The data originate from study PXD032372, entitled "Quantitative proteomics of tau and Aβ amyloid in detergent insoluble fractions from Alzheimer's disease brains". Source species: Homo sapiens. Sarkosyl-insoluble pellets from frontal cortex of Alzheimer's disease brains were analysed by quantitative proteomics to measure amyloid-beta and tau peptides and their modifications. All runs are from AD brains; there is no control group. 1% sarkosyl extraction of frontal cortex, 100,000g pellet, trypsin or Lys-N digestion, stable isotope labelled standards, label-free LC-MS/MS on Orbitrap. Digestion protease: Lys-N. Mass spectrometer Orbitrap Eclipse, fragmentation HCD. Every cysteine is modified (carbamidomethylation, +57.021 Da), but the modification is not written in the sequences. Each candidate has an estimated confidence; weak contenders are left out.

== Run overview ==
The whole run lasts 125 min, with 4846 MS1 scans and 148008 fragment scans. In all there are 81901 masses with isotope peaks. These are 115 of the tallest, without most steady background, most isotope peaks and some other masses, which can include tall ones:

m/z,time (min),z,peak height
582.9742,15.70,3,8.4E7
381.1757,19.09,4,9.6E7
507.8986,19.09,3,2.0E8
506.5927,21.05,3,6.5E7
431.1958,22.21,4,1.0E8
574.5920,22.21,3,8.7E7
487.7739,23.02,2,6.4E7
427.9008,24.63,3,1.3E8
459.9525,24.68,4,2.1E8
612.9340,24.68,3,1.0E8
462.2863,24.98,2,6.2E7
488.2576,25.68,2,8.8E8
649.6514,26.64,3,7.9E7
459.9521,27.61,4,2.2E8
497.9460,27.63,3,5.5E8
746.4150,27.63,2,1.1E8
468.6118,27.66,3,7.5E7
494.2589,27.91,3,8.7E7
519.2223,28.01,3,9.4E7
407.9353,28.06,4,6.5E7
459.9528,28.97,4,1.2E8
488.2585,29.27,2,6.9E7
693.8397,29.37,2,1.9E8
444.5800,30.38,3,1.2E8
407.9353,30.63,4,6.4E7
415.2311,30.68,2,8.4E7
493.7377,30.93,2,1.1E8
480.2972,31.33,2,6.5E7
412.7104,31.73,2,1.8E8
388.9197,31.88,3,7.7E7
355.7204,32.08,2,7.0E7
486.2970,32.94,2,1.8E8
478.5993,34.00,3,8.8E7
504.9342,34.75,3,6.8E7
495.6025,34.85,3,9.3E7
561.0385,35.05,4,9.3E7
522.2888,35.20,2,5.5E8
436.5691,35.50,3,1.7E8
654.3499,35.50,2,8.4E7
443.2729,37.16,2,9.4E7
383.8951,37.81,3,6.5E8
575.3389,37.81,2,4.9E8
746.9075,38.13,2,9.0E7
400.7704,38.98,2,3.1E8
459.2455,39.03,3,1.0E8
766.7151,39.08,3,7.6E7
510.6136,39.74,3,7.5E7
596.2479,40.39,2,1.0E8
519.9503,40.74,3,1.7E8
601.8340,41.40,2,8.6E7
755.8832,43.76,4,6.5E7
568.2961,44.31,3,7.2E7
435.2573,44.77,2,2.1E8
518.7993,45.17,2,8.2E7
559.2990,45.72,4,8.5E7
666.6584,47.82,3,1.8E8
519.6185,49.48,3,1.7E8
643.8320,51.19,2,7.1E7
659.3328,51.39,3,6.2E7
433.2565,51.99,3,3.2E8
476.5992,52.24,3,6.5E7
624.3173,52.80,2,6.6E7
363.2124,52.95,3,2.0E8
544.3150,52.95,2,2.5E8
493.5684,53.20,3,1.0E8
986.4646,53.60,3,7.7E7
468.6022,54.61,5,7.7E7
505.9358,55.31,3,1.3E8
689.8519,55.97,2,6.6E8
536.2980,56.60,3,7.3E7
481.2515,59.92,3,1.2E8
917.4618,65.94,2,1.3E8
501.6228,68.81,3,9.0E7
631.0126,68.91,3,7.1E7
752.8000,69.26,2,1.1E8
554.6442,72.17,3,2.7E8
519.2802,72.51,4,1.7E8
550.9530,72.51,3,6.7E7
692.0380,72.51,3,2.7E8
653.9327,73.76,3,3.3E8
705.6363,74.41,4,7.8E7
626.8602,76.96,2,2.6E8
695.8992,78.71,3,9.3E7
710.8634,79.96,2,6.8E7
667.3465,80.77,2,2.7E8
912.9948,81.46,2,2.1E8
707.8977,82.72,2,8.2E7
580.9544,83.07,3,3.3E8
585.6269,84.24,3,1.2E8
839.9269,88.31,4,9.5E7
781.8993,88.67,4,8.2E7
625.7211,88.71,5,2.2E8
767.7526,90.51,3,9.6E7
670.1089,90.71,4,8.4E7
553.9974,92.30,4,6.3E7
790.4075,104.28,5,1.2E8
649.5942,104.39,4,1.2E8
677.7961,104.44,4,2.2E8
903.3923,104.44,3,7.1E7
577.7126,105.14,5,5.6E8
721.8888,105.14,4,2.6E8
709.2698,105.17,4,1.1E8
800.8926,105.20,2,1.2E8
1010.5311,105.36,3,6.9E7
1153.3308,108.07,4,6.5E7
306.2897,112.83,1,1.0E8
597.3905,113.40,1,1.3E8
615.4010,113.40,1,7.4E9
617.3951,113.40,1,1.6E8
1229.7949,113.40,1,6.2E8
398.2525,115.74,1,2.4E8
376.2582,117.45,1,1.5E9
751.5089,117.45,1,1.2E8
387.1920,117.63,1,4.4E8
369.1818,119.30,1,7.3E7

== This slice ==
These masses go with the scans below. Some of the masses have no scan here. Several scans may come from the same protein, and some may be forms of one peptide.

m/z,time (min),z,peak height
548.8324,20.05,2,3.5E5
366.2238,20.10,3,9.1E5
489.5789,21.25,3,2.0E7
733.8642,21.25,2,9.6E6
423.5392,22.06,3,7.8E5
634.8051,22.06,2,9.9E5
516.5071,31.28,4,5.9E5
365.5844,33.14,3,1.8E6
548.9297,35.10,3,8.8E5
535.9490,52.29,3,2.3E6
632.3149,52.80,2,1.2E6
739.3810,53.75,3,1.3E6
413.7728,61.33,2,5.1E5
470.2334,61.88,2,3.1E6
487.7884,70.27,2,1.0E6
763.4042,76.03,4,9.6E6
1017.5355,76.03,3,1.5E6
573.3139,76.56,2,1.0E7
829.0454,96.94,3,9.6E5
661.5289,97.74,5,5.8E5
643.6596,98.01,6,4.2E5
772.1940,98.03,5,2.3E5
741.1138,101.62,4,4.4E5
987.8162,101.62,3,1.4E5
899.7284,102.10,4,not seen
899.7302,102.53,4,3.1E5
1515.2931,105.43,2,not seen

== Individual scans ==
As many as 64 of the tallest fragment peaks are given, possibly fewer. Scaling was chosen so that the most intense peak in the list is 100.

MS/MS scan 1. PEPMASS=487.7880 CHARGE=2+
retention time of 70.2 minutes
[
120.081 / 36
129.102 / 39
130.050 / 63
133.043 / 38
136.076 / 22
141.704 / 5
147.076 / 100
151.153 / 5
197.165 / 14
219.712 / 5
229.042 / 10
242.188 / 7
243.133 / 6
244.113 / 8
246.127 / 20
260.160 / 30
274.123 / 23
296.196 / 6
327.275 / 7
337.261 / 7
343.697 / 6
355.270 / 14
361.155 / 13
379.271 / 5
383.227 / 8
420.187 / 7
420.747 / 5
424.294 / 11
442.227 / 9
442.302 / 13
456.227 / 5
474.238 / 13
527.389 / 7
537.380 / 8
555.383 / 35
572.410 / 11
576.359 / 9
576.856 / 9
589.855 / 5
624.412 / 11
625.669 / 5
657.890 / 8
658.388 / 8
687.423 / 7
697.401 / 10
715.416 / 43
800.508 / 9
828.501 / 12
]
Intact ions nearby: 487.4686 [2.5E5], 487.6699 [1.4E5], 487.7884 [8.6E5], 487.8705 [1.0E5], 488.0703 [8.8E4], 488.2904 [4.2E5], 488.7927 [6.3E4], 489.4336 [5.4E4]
Possible peptides: {"KLLSLCLQ": "very high"}
From: STE20/SPS1-related proline-alanine-rich protein kinase (STK39, Q9UEW8)
Peak identities:
* 130.050 = y1-NH3
* 133.043 = imm C(cam)
* 147.076 = y1
* 242.188 = b2
* 243.133 = y2-NH3
* 246.127 = LC-CO internal
* 260.160 = y2
* 274.123 = LC internal
* 327.275 = a3
* 337.261 = b3-H2O
* 355.270 = b3
* 361.155 = SLC internal
* 420.187 = y3
* 424.294 = b4-H2O
* 442.302 = b4
* 474.238 = LSLC internal
* 527.389 = a5
* 537.380 = b5-H2O
* 555.383 = b5
* 687.423 = a6
* 697.401 = b6-H2O
* 715.416 = b6
* 800.508 = a7
* 828.501 = b7

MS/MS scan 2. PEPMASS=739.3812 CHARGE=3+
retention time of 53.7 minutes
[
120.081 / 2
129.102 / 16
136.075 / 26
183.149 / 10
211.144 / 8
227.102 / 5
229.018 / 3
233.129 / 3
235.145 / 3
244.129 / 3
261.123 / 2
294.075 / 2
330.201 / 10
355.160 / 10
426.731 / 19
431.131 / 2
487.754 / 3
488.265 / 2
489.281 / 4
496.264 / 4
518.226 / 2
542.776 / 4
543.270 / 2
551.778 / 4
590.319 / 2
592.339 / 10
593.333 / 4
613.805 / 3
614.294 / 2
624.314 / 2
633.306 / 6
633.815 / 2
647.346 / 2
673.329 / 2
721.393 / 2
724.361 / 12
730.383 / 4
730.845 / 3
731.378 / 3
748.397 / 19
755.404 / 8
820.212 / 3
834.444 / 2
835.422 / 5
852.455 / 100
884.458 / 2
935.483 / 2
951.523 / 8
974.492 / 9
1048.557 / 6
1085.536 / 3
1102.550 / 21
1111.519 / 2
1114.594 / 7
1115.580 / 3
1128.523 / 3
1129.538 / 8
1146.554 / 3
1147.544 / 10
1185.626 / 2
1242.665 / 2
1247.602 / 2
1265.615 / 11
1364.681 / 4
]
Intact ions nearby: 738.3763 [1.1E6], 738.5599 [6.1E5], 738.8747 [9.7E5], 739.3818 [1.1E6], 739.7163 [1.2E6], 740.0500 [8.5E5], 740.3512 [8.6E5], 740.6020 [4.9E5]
Possible peptides: {"KFNVTGTPEQYVPYSTTRK": "very high"}
From: NADH dehydrogenase [ubiquinone] 1 alpha subcomplex subunit 12 (NDUFA12, Q9UI09)
Peak identities:
* 120.081 = imm F
* 129.102 = y1-H2O
* 136.075 = imm Y
* 227.102 = PE internal
* 233.129 = PY-CO internal
* 261.123 = PY internal
* 355.160 = PEQ internal
* 426.731 = y7 2+
* 487.754 = b9 2+
* 489.281 = b4
* 518.226 = PEQY internal
* 542.776 = b10-H2O 2+
* 543.270 = b10-NH3 2+
* 551.778 = b10 2+
* 592.339 = y5
* 633.306 = b11 2+
* 647.346 = b6
* 730.383 = b7-H2O
* 731.378 = b13 2+
* 748.397 = b7
* 755.404 = y6
* 834.444 = y7-H2O
* 835.422 = y7-NH3
* 852.455 = y7
* 951.523 = y8
* 974.492 = b9
* 1085.536 = b10-NH3
* 1102.550 = b10
* 1114.594 = y9
* 1247.602 = b11-H2O
* 1265.615 = b11
* 1364.681 = b12
Probably mixed in: KGTFATLSELHCD [z=2] - y2 294.075, y3 431.131, b9 935.483, b10 1048.557, b11 1185.626

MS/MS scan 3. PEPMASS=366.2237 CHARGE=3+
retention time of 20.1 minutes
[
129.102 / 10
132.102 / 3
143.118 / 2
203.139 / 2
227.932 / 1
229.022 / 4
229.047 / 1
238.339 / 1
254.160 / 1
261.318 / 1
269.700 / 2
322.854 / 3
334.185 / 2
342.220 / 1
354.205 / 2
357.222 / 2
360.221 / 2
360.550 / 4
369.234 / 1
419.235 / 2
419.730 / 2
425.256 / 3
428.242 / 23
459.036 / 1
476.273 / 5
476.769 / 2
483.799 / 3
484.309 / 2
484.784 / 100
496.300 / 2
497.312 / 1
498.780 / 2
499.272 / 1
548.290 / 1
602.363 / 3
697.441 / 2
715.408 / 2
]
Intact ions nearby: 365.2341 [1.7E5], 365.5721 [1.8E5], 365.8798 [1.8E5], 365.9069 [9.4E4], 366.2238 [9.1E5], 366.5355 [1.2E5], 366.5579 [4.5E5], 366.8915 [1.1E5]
Possible peptides: {"KPRQERVAI": "high"}
From: STE20/SPS1-related proline-alanine-rich protein kinase (STK39, Q9UEW8)
Peak identities:
* 132.102 = y1
* 203.139 = y2
* 254.160 = PR internal
* 360.221 = parent-H2O 3+
* 360.550 = parent-NH3 3+
* 476.273 = y8-NH3 2+
* 484.784 = y8 2+
* 715.408 = y6

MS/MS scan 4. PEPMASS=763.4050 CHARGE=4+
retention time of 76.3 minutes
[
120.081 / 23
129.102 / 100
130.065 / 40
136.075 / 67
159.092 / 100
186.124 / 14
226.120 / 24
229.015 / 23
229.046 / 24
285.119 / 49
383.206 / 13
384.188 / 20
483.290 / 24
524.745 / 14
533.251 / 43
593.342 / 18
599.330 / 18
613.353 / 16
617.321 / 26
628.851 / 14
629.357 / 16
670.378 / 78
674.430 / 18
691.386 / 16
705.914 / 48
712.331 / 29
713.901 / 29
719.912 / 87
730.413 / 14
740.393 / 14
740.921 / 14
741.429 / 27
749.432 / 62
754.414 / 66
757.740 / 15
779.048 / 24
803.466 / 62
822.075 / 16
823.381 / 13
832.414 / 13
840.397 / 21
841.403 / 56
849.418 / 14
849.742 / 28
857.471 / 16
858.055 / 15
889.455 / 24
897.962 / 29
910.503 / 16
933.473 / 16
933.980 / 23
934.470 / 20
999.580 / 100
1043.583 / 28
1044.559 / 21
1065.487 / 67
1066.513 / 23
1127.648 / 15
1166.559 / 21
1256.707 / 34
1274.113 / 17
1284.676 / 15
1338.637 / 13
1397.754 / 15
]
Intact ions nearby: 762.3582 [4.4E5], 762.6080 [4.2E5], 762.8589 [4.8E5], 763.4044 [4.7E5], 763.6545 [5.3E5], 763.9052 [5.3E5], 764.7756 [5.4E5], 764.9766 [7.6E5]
Possible peptides: {"KVVLAYEPVWAIGTGKTATPQQAQEVHE": "very high"}
From: Triosephosphate isomerase (TPI1, P60174)
Peak identities:
* 136.075 = imm Y
* 159.092 = imm W
* 186.124 = GK internal
* 226.120 = PQ internal
* 285.119 = y2
* 383.206 = PVW internal
* 384.188 = y3
* 524.745 = y9-NH3 2+
* 533.251 = y9 2+
* 593.342 = b10 2+
* 628.851 = b11 2+
* 629.357 = b11 2+ isotope
* 674.430 = b6
* 712.331 = y6
* 713.901 = b13 2+
* 803.466 = b7
* 832.414 = y16-H2O 2+
* 840.397 = y7
* 841.403 = y16 2+
* 889.455 = y17-NH3 2+
* 897.962 = y17 2+
* 933.473 = y18 2+
* 933.980 = y18 2+ isotope
* 999.580 = b9
* 1065.487 = y9
* 1166.559 = y10
* 1256.707 = b11
* 1338.637 = y12

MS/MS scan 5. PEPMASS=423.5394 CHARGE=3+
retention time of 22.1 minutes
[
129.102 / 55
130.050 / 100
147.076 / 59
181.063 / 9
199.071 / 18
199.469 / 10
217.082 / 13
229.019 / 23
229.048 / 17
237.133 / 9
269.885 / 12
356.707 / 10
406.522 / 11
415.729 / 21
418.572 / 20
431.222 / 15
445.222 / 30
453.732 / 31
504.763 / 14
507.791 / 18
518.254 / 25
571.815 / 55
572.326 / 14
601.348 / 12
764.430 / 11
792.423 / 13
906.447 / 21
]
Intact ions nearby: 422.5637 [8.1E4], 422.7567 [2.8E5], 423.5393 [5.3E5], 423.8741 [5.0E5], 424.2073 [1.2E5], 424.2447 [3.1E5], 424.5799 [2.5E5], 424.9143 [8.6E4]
Possible peptides: {"KVRFCTNESQ": "high"}
From: Phospholysine phosphohistidine inorganic pyrophosphate phosphatase (LHPP, Q9H008)
Peak identities:
* 130.050 = y1-NH3
* 147.076 = y1
* 217.082 = y2-NH3
* 445.222 = b7-NH3 2+
* 453.732 = b7 2+
* 518.254 = b8 2+
* 792.423 = b6
* 906.447 = b7

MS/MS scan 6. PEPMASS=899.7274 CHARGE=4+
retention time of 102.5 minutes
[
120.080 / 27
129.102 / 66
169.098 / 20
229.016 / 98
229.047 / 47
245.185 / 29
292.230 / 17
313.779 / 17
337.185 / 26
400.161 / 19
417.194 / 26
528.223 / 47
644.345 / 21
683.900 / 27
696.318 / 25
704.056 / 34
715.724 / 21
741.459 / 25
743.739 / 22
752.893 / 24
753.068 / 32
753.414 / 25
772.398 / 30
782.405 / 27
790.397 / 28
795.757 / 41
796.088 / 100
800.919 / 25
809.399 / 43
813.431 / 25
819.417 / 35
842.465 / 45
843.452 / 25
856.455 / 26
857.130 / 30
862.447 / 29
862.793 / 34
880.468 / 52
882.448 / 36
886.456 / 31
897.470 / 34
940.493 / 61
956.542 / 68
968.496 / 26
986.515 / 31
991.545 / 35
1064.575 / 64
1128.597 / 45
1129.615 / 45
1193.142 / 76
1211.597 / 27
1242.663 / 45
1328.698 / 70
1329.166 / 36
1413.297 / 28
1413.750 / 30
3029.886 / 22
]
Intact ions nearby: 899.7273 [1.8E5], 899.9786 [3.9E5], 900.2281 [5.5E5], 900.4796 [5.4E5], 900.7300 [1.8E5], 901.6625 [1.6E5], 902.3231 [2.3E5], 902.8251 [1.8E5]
Possible peptides: {"KSRAELVGQLQRLGFDISEQEVTAPAPAACQIL": "high"}
From: Phospholysine phosphohistidine inorganic pyrophosphate phosphatase (LHPP, Q9H008)
Peak identities:
* 120.080 = imm F
* 245.185 = y2
* 337.185 = APAP internal
* 528.223 = PAACQ internal
* 683.900 = b12 2+
* 772.398 = y7
* 795.757 = b21 3+
* 796.088 = b21 3+ isotope
* 843.452 = y8
* 862.447 = b23 3+
* 940.493 = y9
* 956.542 = b17 2+
* 991.545 = b18-NH3 2+
* 1064.575 = b19 2+
* 1128.597 = b20 2+
* 1193.142 = b21 2+
* 1242.663 = b22 2+
* 1328.698 = b24 2+

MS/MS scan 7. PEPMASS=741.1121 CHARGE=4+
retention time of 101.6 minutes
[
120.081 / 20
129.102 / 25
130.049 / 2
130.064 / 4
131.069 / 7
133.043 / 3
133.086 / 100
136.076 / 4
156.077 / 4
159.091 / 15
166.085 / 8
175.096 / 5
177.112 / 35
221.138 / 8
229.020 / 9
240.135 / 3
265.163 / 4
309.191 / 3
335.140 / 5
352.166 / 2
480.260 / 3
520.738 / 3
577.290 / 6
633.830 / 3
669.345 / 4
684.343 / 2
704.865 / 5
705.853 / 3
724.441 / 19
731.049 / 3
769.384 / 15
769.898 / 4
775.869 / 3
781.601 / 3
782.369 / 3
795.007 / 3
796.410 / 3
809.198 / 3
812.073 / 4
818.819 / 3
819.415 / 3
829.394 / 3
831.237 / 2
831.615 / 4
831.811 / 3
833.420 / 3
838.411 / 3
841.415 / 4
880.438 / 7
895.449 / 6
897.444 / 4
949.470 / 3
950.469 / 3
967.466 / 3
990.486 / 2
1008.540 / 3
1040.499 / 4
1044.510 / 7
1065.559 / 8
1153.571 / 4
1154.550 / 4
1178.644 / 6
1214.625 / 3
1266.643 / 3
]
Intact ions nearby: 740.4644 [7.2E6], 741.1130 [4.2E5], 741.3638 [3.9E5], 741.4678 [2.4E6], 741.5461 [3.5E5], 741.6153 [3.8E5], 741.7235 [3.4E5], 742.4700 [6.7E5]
Possible peptides: {"KHPDSTTLCLIAAEAGLSEEETQKWF": "very high"}
From: Homeodomain-only protein (HOPX, Q9BPY8)
Peak identities:
* 120.081 = imm F
* 133.043 = imm C(cam)
* 159.091 = imm W
* 166.085 = y1
* 352.166 = y2
* 480.260 = y3
* 520.738 = b9 2+
* 577.290 = b10 2+
* 633.830 = b11 2+
* 669.345 = b12 2+
* 704.865 = b13 2+
* 769.384 = b14 2+
* 833.420 = b16 2+
* 838.411 = y6
* 880.438 = b8
* 967.466 = y7
* 1040.499 = b9
* 1153.571 = b10
* 1266.643 = b11

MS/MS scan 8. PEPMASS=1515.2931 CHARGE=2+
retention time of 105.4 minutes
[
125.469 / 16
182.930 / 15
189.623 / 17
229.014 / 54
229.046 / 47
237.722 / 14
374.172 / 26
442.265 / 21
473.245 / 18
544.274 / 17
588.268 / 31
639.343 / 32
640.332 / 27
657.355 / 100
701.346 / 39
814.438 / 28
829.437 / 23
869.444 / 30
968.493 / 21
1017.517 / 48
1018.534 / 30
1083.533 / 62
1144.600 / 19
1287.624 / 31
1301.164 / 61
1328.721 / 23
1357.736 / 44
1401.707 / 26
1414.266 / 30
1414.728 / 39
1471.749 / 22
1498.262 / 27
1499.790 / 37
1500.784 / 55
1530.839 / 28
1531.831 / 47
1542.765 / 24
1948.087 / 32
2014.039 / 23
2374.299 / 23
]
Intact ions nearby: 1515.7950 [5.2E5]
Possible peptides: {"KELASQPDVDGFLVGGASLKPEFVDIINA": "high"}
From: Triosephosphate isomerase (TPI1, P60174)
Peak identities:
* 374.172 = PEF internal
* 442.265 = b4
* 588.268 = PEFVD internal
* 639.343 = b6-H2O
* 640.332 = b6-NH3
* 657.355 = b6
* 701.346 = PEFVDI internal
* 869.444 = b8
* 968.493 = b9
* 1017.517 = y9
* 1083.533 = b10
* 1287.624 = b12
* 1328.721 = y12-NH3
* 1499.790 = b14
* 1500.784 = b14 isotope
* 1530.839 = y15
* 1531.831 = y15 isotope

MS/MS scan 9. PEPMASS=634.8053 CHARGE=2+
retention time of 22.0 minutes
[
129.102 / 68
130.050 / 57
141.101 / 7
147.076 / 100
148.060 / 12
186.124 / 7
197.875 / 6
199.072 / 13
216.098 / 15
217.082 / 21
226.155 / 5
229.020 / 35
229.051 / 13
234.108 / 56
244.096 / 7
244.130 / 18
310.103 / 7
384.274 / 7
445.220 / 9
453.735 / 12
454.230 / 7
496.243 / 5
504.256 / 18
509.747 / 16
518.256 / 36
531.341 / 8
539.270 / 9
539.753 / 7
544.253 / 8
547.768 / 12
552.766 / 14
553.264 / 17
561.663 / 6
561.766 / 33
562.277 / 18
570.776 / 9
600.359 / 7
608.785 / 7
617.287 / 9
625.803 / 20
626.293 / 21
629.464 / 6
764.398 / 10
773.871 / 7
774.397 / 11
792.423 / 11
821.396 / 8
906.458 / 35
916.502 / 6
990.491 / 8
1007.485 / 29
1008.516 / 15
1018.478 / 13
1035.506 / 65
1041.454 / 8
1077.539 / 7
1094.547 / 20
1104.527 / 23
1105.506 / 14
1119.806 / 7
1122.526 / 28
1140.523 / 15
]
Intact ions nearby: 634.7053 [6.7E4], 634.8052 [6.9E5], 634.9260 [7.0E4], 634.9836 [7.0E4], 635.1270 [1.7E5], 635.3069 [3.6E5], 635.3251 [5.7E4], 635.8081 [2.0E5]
Same neutral mass as scan 5, in a different charge state and at about the same time. The peaks in common include that scan's b6, b7, b7 2+, b8 2+ and y1.
Possible peptides: {"KVRFCTNESQ": "very high"}
From: Phospholysine phosphohistidine inorganic pyrophosphate phosphatase (LHPP, Q9H008)
Peak identities:
* 130.050 = y1-NH3
* 147.076 = y1
* 216.098 = y2-H2O
* 217.082 = y2-NH3
* 234.108 = y2
* 384.274 = b3
* 445.220 = b7-NH3 2+
* 453.735 = b7 2+
* 509.747 = b8-NH3 2+
* 518.256 = b8 2+
* 531.341 = b4
* 552.766 = b9-H2O 2+
* 553.264 = b9-NH3 2+
* 561.766 = b9 2+
* 625.803 = parent-H2O 2+
* 626.293 = parent-NH3 2+
* 774.397 = b6-H2O
* 792.423 = b6
* 906.458 = b7
* 1018.478 = b8-NH3
* 1035.506 = b8
* 1041.454 = y8
* 1094.547 = a9
* 1104.527 = b9-H2O
* 1105.506 = b9-NH3
* 1122.526 = b9
* 1140.523 = y9

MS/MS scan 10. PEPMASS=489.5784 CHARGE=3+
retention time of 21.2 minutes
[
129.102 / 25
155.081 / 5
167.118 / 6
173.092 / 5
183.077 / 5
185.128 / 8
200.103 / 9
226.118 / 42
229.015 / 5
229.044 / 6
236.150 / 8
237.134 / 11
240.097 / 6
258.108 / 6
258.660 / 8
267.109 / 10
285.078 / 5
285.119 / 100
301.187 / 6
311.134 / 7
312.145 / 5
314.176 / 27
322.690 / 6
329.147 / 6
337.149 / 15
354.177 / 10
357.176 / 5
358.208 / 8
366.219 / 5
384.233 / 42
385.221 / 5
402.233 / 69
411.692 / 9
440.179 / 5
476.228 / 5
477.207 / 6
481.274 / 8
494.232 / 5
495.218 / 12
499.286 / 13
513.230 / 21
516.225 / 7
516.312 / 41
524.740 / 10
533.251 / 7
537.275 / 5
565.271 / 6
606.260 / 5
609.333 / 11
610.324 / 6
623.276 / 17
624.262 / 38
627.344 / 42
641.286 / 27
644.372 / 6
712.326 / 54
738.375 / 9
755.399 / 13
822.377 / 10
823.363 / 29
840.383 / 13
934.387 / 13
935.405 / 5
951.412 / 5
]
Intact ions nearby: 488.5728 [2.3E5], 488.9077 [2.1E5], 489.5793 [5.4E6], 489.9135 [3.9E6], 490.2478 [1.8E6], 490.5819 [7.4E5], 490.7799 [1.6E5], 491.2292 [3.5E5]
Against scan 4, this peptide measures about 1583.88 Da lighter. Recurring here: that scan's y2, y6, y7 and y9 2+.
Possible peptides: {"KTATPQQAQEVHE": "very high"}
From: Triosephosphate isomerase (TPI1, P60174)
Peak identities:
* 155.081 = TA-H2O internal
* 173.092 = TA internal
* 200.103 = QA internal
* 226.118 = PQ internal
* 237.134 = VH internal
* 240.097 = QE-H2O internal
* 258.108 = QE internal
* 267.109 = y2-H2O
* 285.119 = y2
* 301.187 = b3
* 311.134 = AQE-H2O internal
* 312.145 = y5-H2O 2+
* 314.176 = b6 2+
* 329.147 = AQE internal
* 354.177 = PQQ internal
* 357.176 = QEV internal
* 402.233 = b4
* 411.692 = y7-H2O 2+
* 481.274 = b5-H2O
* 494.232 = QEVH internal
* 495.218 = y4-H2O
* 499.286 = b5
* 513.230 = y4
* 524.740 = y9-NH3 2+
* 533.251 = y9 2+
* 609.333 = b6-H2O
* 610.324 = b6-NH3
* 623.276 = y5-H2O
* 624.262 = y5-NH3
* 627.344 = b6
* 641.286 = y5
* 712.326 = y6
* 738.375 = b7-NH3
* 755.399 = b7
* 822.377 = y7-H2O
* 823.363 = y7-NH3
* 840.383 = y7
* 951.412 = y8-NH3

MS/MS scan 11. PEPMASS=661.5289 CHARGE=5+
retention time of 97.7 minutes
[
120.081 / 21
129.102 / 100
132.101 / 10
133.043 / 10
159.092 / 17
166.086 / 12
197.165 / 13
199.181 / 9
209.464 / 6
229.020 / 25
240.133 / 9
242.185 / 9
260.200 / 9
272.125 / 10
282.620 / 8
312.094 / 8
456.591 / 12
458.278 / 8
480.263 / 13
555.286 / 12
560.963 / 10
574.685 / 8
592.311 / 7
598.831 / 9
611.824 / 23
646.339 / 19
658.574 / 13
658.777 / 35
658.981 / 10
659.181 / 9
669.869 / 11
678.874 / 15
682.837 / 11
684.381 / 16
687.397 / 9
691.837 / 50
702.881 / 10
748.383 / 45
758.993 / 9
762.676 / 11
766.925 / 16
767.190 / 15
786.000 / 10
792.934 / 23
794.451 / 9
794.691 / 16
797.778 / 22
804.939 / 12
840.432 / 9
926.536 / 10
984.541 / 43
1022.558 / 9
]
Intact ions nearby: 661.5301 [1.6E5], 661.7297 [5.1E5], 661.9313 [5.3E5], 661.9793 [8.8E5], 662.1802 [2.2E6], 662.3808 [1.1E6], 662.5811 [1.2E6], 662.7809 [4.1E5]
Compared with scan 7, the neutral mass is about 342.19 Da heavier. The peaks in common include that scan's y1 and y3. Shifted by that mass, divided by the ion's charge: scan 7's b9 2+ to 691.837 (b12 2+ here), b10 2+ to 748.383 (b13 2+ here), b11 2+ to 804.939 (b14 2+ here), b12 2+ to 840.432 (b15 2+ here).
Possible peptides: {"KVDKHPDSTTLCLIAAEAGLSEEETQKWF": "high"}
From: Homeodomain-only protein (HOPX, Q9BPY8)
Peak identities:
* 120.081 = imm F
* 133.043 = imm C(cam)
* 159.092 = imm W
* 166.086 = y1
* 272.125 = AAE internal
* 480.263 = y3
* 555.286 = b10 2+
* 611.824 = b11 2+
* 682.837 = b12-H2O 2+
* 687.397 = b6-H2O
* 691.837 = b12 2+
* 748.383 = b13 2+
* 804.939 = b14 2+
* 840.432 = b15 2+

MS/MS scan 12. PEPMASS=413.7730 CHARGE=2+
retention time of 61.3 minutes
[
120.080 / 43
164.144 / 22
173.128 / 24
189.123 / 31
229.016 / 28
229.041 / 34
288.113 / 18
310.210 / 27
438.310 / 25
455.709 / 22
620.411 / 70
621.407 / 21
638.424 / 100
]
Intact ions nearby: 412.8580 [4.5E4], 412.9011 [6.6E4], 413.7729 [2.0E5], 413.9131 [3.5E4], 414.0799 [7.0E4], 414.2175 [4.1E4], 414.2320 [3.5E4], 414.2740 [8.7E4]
Possible peptides: {"KPVLISLG": "high"}
From: Phospholysine phosphohistidine inorganic pyrophosphate phosphatase (LHPP, Q9H008)
Peak identities:
* 189.123 = y2
* 310.210 = PVL internal
* 438.310 = b4
* 620.411 = b6-H2O
* 621.407 = b6-NH3
* 638.424 = b6

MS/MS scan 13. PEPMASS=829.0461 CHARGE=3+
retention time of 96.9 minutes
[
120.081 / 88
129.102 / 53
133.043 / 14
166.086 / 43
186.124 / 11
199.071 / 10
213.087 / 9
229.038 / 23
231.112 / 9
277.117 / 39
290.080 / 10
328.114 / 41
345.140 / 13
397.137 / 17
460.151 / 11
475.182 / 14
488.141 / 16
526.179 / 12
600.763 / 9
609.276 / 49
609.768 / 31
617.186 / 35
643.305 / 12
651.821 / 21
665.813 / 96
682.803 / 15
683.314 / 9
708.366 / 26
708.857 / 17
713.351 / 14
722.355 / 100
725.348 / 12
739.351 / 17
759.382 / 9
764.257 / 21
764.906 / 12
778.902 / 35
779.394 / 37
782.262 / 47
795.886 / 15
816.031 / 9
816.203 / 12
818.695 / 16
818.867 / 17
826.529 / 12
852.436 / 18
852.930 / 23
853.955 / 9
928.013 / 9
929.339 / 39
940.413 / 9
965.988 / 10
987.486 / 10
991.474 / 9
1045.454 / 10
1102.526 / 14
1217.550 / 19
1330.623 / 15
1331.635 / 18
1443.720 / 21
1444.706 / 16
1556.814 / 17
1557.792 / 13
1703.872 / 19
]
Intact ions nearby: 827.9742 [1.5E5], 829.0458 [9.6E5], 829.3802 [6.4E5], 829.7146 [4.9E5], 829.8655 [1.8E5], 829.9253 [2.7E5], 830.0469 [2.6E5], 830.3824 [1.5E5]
Possible peptides: {"KDRTSGNVEDDLIIFPDDCEF": "high"}
From: Proteasomal ubiquitin receptor ADRM1 (ADRM1, Q16186)
Peak identities:
* 120.081 = imm F
* 133.043 = imm C(cam)
* 166.086 = y1
* 213.087 = PD internal
* 277.117 = y2-H2O
* 290.080 = CE internal
* 328.114 = PDD internal
* 475.182 = FPDD internal
* 600.763 = b11-NH3 2+
* 609.276 = b11 2+
* 617.186 = PDDCE internal
* 665.813 = b12 2+
* 713.351 = b13-H2O 2+
* 722.355 = b13 2+
* 759.382 = b7
* 764.257 = y6-H2O
* 778.902 = b14 2+
* 782.262 = y6
* 852.436 = b15 2+
* 929.339 = y7
* 987.486 = b9
* 1102.526 = b10
* 1217.550 = b11
* 1330.623 = b12
* 1331.635 = b12 isotope
* 1443.720 = b13
* 1556.814 = b14
* 1703.872 = b15

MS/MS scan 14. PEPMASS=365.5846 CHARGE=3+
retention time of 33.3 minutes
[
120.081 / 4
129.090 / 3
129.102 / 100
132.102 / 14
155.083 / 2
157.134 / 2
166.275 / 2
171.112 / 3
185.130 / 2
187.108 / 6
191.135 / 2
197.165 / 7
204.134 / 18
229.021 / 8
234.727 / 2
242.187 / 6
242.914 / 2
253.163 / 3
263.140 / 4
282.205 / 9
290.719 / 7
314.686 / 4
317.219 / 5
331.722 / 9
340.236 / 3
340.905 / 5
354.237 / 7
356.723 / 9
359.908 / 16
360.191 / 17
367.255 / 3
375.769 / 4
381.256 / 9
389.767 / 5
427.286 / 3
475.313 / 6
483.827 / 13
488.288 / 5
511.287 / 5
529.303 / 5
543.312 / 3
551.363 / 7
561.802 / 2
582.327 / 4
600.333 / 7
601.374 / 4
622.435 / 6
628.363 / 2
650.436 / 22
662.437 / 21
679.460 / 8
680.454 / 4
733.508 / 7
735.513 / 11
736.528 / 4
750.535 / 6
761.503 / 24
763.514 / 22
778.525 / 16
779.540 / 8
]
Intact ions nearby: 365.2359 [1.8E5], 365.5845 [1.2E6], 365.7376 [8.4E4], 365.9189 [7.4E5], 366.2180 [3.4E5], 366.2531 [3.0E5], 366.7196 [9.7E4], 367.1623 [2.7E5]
Possible peptides: {"KLRPIAVIKG": "very high"}
From: RNA-splicing ligase RtcB homolog (RTCB, Q9Y3I0)
Peak identities:
* 187.108 = y2-NH3
* 191.135 = b3-NH3 2+
* 204.134 = y2
* 242.187 = b2
* 317.219 = y3
* 331.722 = b6-NH3 2+
* 340.236 = b6 2+
* 359.908 = parent-NH3 3+
* 381.256 = b3-NH3
* 389.767 = b7 2+
* 427.286 = y8 2+
* 475.313 = y9-NH3 2+
* 483.827 = y9 2+
* 662.437 = b6-NH3
* 679.460 = b6
* 750.535 = a7
* 761.503 = b7-NH3
* 778.525 = b7

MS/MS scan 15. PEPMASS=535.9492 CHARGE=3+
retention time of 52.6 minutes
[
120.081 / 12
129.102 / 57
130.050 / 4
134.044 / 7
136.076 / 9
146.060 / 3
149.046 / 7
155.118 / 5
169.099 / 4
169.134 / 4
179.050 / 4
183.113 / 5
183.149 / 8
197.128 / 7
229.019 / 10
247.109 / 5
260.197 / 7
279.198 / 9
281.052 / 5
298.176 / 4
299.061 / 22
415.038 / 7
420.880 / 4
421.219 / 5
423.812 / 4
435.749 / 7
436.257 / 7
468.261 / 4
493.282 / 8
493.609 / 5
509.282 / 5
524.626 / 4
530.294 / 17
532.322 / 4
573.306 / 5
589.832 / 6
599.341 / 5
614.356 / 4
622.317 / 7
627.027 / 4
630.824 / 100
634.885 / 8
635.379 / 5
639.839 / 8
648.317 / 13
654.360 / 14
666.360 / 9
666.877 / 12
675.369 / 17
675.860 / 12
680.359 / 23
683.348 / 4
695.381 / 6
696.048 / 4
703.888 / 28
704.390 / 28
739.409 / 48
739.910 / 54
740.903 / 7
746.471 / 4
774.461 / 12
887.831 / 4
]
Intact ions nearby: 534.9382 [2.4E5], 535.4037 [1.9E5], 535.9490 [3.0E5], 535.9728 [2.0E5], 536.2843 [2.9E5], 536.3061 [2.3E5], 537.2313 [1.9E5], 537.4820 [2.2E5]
Possible peptides: {"KSRRNLDFQDVLD": "very high"}
From: RNA-splicing ligase RtcB homolog (RTCB, Q9Y3I0)
Peak identities:
* 120.081 = imm F
* 134.044 = y1
* 435.749 = b7 2+
* 509.282 = b8 2+
* 573.306 = b9 2+
* 622.317 = b10-NH3 2+
* 630.824 = b10 2+
* 680.359 = b11 2+

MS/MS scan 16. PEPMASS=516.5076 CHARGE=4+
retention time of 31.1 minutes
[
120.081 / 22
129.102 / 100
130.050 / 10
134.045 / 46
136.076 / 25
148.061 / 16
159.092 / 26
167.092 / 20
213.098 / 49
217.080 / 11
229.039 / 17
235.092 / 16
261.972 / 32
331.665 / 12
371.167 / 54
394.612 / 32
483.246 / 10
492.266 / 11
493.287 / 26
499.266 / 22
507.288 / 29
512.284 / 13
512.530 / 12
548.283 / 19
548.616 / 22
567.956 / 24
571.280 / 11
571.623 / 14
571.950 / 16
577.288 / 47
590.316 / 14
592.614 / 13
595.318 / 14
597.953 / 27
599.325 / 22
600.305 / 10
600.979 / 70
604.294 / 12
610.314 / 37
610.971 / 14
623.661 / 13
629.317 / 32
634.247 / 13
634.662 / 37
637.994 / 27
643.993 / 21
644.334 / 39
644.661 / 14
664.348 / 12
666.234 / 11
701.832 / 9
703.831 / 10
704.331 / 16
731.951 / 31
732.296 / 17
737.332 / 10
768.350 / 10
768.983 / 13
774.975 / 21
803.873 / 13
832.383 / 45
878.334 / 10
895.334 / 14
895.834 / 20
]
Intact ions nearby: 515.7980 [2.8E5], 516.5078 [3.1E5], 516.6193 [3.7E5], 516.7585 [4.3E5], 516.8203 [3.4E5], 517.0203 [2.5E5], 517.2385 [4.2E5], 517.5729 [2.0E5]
Possible peptides: {"KWRRSEGLPSECRSVTD": "high"}
From: Homeodomain-only protein (HOPX, Q9BPY8)
Peak identities:
* 134.045 = y1
* 159.092 = imm W
* 217.080 = y2-H2O
* 235.092 = y2
* 507.288 = b8 2+
* 548.283 = b13 3+
* 548.616 = b13 3+ isotope
* 577.288 = y5
* 590.316 = b10-H2O 2+
* 599.325 = b10 2+
* 610.314 = b15 3+
* 643.993 = b16 3+
* 737.332 = y6

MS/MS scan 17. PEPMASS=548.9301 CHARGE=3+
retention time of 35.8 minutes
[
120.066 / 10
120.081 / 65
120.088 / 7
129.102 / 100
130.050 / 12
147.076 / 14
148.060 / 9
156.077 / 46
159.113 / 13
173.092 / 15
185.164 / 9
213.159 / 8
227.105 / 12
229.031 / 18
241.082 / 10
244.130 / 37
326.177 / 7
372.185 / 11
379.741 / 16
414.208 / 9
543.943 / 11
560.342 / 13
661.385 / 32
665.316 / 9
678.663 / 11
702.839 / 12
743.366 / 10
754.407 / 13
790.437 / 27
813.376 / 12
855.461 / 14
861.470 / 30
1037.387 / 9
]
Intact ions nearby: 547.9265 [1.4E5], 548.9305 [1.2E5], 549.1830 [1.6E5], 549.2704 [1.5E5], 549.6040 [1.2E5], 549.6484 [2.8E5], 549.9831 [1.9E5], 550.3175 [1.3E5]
Possible peptides: not identified

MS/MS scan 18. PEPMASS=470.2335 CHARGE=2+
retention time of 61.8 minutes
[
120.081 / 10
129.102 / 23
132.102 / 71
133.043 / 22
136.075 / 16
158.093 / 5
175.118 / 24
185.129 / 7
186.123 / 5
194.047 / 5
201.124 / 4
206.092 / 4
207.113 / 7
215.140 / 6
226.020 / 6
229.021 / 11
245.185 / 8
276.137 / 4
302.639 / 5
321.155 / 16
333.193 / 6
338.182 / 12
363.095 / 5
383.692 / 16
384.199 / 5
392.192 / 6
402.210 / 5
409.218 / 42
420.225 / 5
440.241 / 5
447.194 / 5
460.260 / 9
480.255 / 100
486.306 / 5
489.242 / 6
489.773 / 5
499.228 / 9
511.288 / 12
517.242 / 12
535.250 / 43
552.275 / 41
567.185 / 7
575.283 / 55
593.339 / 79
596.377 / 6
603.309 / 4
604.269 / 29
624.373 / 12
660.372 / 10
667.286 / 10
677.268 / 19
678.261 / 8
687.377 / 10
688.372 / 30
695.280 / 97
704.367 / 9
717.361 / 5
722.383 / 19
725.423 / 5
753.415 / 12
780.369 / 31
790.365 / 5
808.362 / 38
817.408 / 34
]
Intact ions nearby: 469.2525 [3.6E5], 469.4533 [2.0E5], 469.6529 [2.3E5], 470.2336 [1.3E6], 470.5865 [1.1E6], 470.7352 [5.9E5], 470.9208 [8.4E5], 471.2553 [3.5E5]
Possible peptides: {"KGFSDCLL": "very high"}
From: Neuritin (NRN1, Q9NPD7)
Peak identities:
* 120.081 = imm F
* 132.102 = y1
* 133.043 = imm C(cam)
* 186.123 = b2
* 245.185 = y2
* 333.193 = b3
* 363.095 = SDC internal
* 402.210 = b4-H2O
* 420.225 = b4
* 517.242 = b5-H2O
* 535.250 = b5
* 667.286 = a6
* 677.268 = b6-H2O
* 695.280 = b6
* 780.369 = a7
* 808.362 = b7
Probably mixed in: KM[Oxidation]ALDIEIAAYR [z=3] - y1 175.118, b2 276.137, y2 338.182, y3 409.218, b4 460.260, y4 480.255, b5 575.283, y5 593.339, b6 688.372, y6 722.383, b7 817.408

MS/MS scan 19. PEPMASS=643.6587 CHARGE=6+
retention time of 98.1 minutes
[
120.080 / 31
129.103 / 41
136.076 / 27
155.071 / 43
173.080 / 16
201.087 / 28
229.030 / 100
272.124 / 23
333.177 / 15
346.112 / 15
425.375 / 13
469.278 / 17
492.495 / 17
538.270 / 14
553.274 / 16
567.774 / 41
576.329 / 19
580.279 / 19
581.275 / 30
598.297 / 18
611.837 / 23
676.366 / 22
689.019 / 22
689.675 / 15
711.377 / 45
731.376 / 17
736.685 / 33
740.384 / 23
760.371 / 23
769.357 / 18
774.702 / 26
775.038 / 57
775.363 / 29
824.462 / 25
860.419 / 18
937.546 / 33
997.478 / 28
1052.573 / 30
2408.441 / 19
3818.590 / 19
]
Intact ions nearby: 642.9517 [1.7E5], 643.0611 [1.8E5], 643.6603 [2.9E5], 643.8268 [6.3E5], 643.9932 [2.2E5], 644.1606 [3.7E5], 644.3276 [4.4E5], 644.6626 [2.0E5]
Possible peptides: {"KFRPSDEHHPEVKADGYVDNLAEAVDLLLQHADK": "high"}
From: Phospholysine phosphohistidine inorganic pyrophosphate phosphatase (LHPP, Q9H008)
Peak identities:
* 120.080 = imm F
* 129.103 = y1-H2O
* 136.076 = imm Y
* 201.087 = AE internal
* 272.124 = AEA internal
* 333.177 = y3
* 469.278 = y8 2+
* 567.774 = b9 2+
* 576.329 = y10 2+
* 580.279 = y5-H2O
* 581.275 = y5-NH3
* 598.297 = y5
* 611.837 = y11 2+
* 676.366 = y12 2+
* 711.377 = y6
* 731.376 = b6
* 736.685 = b19 3+
* 774.702 = b20 3+
* 775.038 = b20 3+ isotope
* 824.462 = y7
* 860.419 = b7
* 937.546 = y8
* 997.478 = b8
* 1052.573 = y9

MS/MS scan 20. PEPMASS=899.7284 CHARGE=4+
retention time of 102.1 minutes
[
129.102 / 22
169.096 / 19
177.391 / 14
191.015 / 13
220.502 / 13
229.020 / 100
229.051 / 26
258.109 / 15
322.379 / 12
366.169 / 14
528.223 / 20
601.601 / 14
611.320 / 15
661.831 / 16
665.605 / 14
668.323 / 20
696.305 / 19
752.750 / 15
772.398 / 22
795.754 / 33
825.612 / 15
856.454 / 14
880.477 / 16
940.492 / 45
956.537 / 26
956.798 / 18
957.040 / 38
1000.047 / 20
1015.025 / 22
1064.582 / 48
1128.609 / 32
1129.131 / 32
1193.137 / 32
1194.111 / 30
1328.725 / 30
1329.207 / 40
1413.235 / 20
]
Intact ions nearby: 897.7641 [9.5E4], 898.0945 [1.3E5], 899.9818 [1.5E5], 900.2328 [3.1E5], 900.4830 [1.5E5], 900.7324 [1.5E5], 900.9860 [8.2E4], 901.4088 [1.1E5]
Same precursor as scan 6 and at about the same time. Recurring here: that scan's b17 2+, b19 2+, b20 2+, b21 2+, b21 3+, b24 2+, y7 and y9.
Possible peptides: {"KSRAELVGQLQRLGFDISEQEVTAPAPAACQIL": "low"}
From: Phospholysine phosphohistidine inorganic pyrophosphate phosphatase (LHPP, Q9H008), if the peptide is right
Peak identities:
* 528.223 = PAACQ internal
* 752.750 = b20 3+
* 772.398 = y7
* 795.754 = b21 3+
* 940.492 = y9
* 956.537 = b17 2+
* 957.040 = b17 2+ isotope
* 1000.047 = b18 2+
* 1064.582 = b19 2+
* 1128.609 = b20 2+
* 1193.137 = b21 2+
* 1328.725 = b24 2+

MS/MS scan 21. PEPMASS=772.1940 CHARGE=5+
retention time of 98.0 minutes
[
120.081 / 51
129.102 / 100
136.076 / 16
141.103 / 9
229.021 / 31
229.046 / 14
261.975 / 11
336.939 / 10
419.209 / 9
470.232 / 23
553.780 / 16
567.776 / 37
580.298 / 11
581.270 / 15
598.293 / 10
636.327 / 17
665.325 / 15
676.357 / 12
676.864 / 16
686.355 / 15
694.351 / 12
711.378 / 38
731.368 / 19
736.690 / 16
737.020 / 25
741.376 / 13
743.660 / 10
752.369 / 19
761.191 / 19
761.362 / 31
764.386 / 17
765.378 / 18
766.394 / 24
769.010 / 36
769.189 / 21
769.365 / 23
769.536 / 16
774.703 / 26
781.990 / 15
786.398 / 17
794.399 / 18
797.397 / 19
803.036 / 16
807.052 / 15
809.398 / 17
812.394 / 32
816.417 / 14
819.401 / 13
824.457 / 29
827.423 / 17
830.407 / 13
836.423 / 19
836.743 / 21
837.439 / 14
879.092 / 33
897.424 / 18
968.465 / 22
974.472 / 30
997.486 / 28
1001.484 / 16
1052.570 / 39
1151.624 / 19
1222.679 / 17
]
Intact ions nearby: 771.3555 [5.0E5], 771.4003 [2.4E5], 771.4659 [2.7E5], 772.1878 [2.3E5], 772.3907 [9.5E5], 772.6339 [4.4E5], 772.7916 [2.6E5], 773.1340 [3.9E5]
The same neutral mass as scan 19, at another charge and at about the same time. The peaks in common include that scan's b9 2+, b19 3+, b20 3+, y5, y6, y7, y9 and y12 2+.
Possible peptides: {"KFRPSDEHHPEVKADGYVDNLAEAVDLLLQHADK": "high"}
From: Phospholysine phosphohistidine inorganic pyrophosphate phosphatase (LHPP, Q9H008)
Peak identities:
* 120.081 = imm F
* 129.102 = y1-H2O
* 136.076 = imm Y
* 470.232 = y4
* 567.776 = b9 2+
* 581.270 = y5-NH3
* 598.293 = y5
* 665.325 = b17 3+
* 676.357 = y12 2+
* 676.864 = y12 2+ isotope
* 694.351 = y6-NH3
* 711.378 = y6
* 736.690 = b19 3+
* 737.020 = b19 3+ isotope
* 774.703 = b20 3+
* 794.399 = b13 2+
* 812.394 = b21 3+
* 824.457 = y7
* 879.092 = b23 3+
* 997.486 = b8
* 1052.570 = y9
* 1151.624 = y10
* 1222.679 = y11

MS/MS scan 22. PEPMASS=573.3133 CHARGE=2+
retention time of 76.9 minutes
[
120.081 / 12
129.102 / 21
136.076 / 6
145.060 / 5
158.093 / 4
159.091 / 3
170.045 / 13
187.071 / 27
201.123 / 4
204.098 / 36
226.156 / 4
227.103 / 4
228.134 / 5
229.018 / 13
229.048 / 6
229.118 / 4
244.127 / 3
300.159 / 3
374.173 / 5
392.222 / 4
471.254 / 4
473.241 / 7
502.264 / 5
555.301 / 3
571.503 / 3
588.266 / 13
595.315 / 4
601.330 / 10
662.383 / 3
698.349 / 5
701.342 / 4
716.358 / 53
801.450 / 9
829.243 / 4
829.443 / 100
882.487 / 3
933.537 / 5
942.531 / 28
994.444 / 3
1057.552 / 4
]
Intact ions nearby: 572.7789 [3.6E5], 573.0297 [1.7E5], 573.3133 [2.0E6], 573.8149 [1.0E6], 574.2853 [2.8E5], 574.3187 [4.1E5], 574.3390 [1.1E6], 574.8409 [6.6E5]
Possible peptides: {"KPEFVDIINA": "very high"}
From: Triosephosphate isomerase (TPI1, P60174)
Peak identities:
* 120.081 = imm F
* 187.071 = y2-NH3
* 201.123 = DI-CO internal
* 204.098 = y2
* 226.156 = b2
* 227.103 = PE internal
* 228.134 = IN internal
* 229.118 = DI internal
* 473.241 = PEFV internal
* 502.264 = b4
* 588.266 = PEFVD internal
* 601.330 = b5
* 698.349 = b6-H2O
* 716.358 = b6
* 801.450 = a7
* 829.443 = b7
* 942.531 = b8

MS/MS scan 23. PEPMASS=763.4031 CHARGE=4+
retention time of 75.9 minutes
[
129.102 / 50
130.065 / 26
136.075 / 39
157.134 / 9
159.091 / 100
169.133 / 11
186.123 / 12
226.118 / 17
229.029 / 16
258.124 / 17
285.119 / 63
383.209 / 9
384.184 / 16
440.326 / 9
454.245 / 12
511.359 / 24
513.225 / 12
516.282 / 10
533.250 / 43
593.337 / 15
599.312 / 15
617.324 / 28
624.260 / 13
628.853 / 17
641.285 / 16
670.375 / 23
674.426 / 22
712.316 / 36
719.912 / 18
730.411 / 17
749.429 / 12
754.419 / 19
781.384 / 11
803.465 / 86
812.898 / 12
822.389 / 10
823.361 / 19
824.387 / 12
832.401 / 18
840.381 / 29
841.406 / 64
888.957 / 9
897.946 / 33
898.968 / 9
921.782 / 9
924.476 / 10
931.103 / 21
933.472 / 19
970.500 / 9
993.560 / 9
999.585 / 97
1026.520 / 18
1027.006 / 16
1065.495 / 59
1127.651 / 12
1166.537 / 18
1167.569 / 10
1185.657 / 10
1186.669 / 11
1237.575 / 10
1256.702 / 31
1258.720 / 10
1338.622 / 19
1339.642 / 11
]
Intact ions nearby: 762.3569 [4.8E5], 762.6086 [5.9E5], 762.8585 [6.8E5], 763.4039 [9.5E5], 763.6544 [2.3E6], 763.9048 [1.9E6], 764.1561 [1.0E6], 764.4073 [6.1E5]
Same precursor as scan 4 and at about the same time. Recurring here: scan 4's y7, y9, y9 2+, y10, y12, y16 2+, y17 2+ and y18 2+.
Possible peptides: {"KVVLAYEPVWAIGTGKTATPQQAQEVHE": "very high"}
From: Triosephosphate isomerase (TPI1, P60174)
Peak identities:
* 136.075 = imm Y
* 159.091 = imm W
* 186.123 = GK internal
* 226.118 = PQ internal
* 258.124 = WA internal
* 285.119 = y2
* 383.209 = PVW internal
* 384.184 = y3
* 440.326 = b4
* 454.245 = PVWA internal
* 511.359 = b5
* 513.225 = y4
* 533.250 = y9 2+
* 593.337 = b10 2+
* 624.260 = y5-NH3
* 628.853 = b11 2+
* 641.285 = y5
* 674.426 = b6
* 712.316 = y6
* 803.465 = b7
* 812.898 = y15 2+
* 823.361 = y7-NH3
* 832.401 = y16-H2O 2+
* 840.381 = y7
* 841.406 = y16 2+
* 888.957 = y17-H2O 2+
* 897.946 = y17 2+
* 924.476 = y18-H2O 2+
* 933.472 = y18 2+
* 993.560 = b19 2+
* 999.585 = b9
* 1026.520 = y19 2+
* 1065.495 = y9
* 1166.537 = y10
* 1185.657 = b10
* 1186.669 = b10 isotope
* 1237.575 = y11
* 1256.702 = b11
* 1338.622 = y12

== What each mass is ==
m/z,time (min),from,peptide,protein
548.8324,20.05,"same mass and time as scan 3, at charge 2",KPRQERVAI,STK39
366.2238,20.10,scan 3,KPRQERVAI,STK39
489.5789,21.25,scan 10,KTATPQQAQEVHE,TPI1
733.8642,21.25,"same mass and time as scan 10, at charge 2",KTATPQQAQEVHE,TPI1
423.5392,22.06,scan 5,KVRFCTNESQ,LHPP
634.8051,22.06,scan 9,KVRFCTNESQ,LHPP
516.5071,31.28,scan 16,KWRRSEGLPSECRSVTD,HOPX
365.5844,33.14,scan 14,KLRPIAVIKG,RTCB
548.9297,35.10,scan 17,unassigned,-
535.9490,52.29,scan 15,KSRRNLDFQDVLD,RTCB
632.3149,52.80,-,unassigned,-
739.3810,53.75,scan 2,KFNVTGTPEQYVPYSTTRK,NDUFA12
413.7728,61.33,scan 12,KPVLISLG,LHPP
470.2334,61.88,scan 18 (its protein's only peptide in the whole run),KGFSDCLL,NRN1 (rests on one peptide)
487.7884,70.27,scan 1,KLLSLCLQ,STK39
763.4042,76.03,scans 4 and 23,KVVLAYEPVWAIGTGKTATPQQAQEVHE,TPI1
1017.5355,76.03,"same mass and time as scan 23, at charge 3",KVVLAYEPVWAIGTGKTATPQQAQEVHE,TPI1
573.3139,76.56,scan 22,KPEFVDIINA,TPI1
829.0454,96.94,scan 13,KDRTSGNVEDDLIIFPDDCEF,ADRM1
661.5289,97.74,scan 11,KVDKHPDSTTLCLIAAEAGLSEEETQKWF,HOPX
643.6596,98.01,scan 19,KFRPSDEHHPEVKADGYVDNLAEAVDLLLQHADK,LHPP
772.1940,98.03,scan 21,KFRPSDEHHPEVKADGYVDNLAEAVDLLLQHADK,LHPP
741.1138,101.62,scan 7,KHPDSTTLCLIAAEAGLSEEETQKWF,HOPX
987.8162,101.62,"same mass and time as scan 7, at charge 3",KHPDSTTLCLIAAEAGLSEEETQKWF,HOPX
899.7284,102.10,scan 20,KSRAELVGQLQRLGFDISEQEVTAPAPAACQIL (uncertain),"LHPP, if the peptide is right"
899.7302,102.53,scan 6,KSRAELVGQLQRLGFDISEQEVTAPAPAACQIL,LHPP
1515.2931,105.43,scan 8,KELASQPDVDGFLVGGASLKPEFVDIINA,TPI1

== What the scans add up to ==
- Scans 1 and 3: 2 peptides of STE20/SPS1-related proline-alanine-rich protein kinase (STK39, Q9UEW8). These scans cover residues 83-91 and 312-319 of its 545 residues.
- Scans 4, 8, 10, 22 and 23: 4 peptides of Triosephosphate isomerase (TPI1, P60174). These scans cover residues 160-187 and 219-247 of its 249 residues.
- Scans 5, 6, 9, 12, 19 and 21: 4 peptides of Phospholysine phosphohistidine inorganic pyrophosphate phosphatase (LHPP, Q9H008). These scans cover residues 49-91, 147-154 and 237-270 of its 270 residues. Scan 20 may belong here too.
- Scans 7, 11 and 16: 3 peptides of Homeodomain-only protein (HOPX, Q9BPY8). These scans cover residues 23-51 and 57-73 of its 73 residues.
- Scans 14 and 15: 2 peptides of RNA-splicing ligase RtcB homolog (RTCB, Q9Y3I0). These scans cover residues 438-450 and 496-505 of its 505 residues.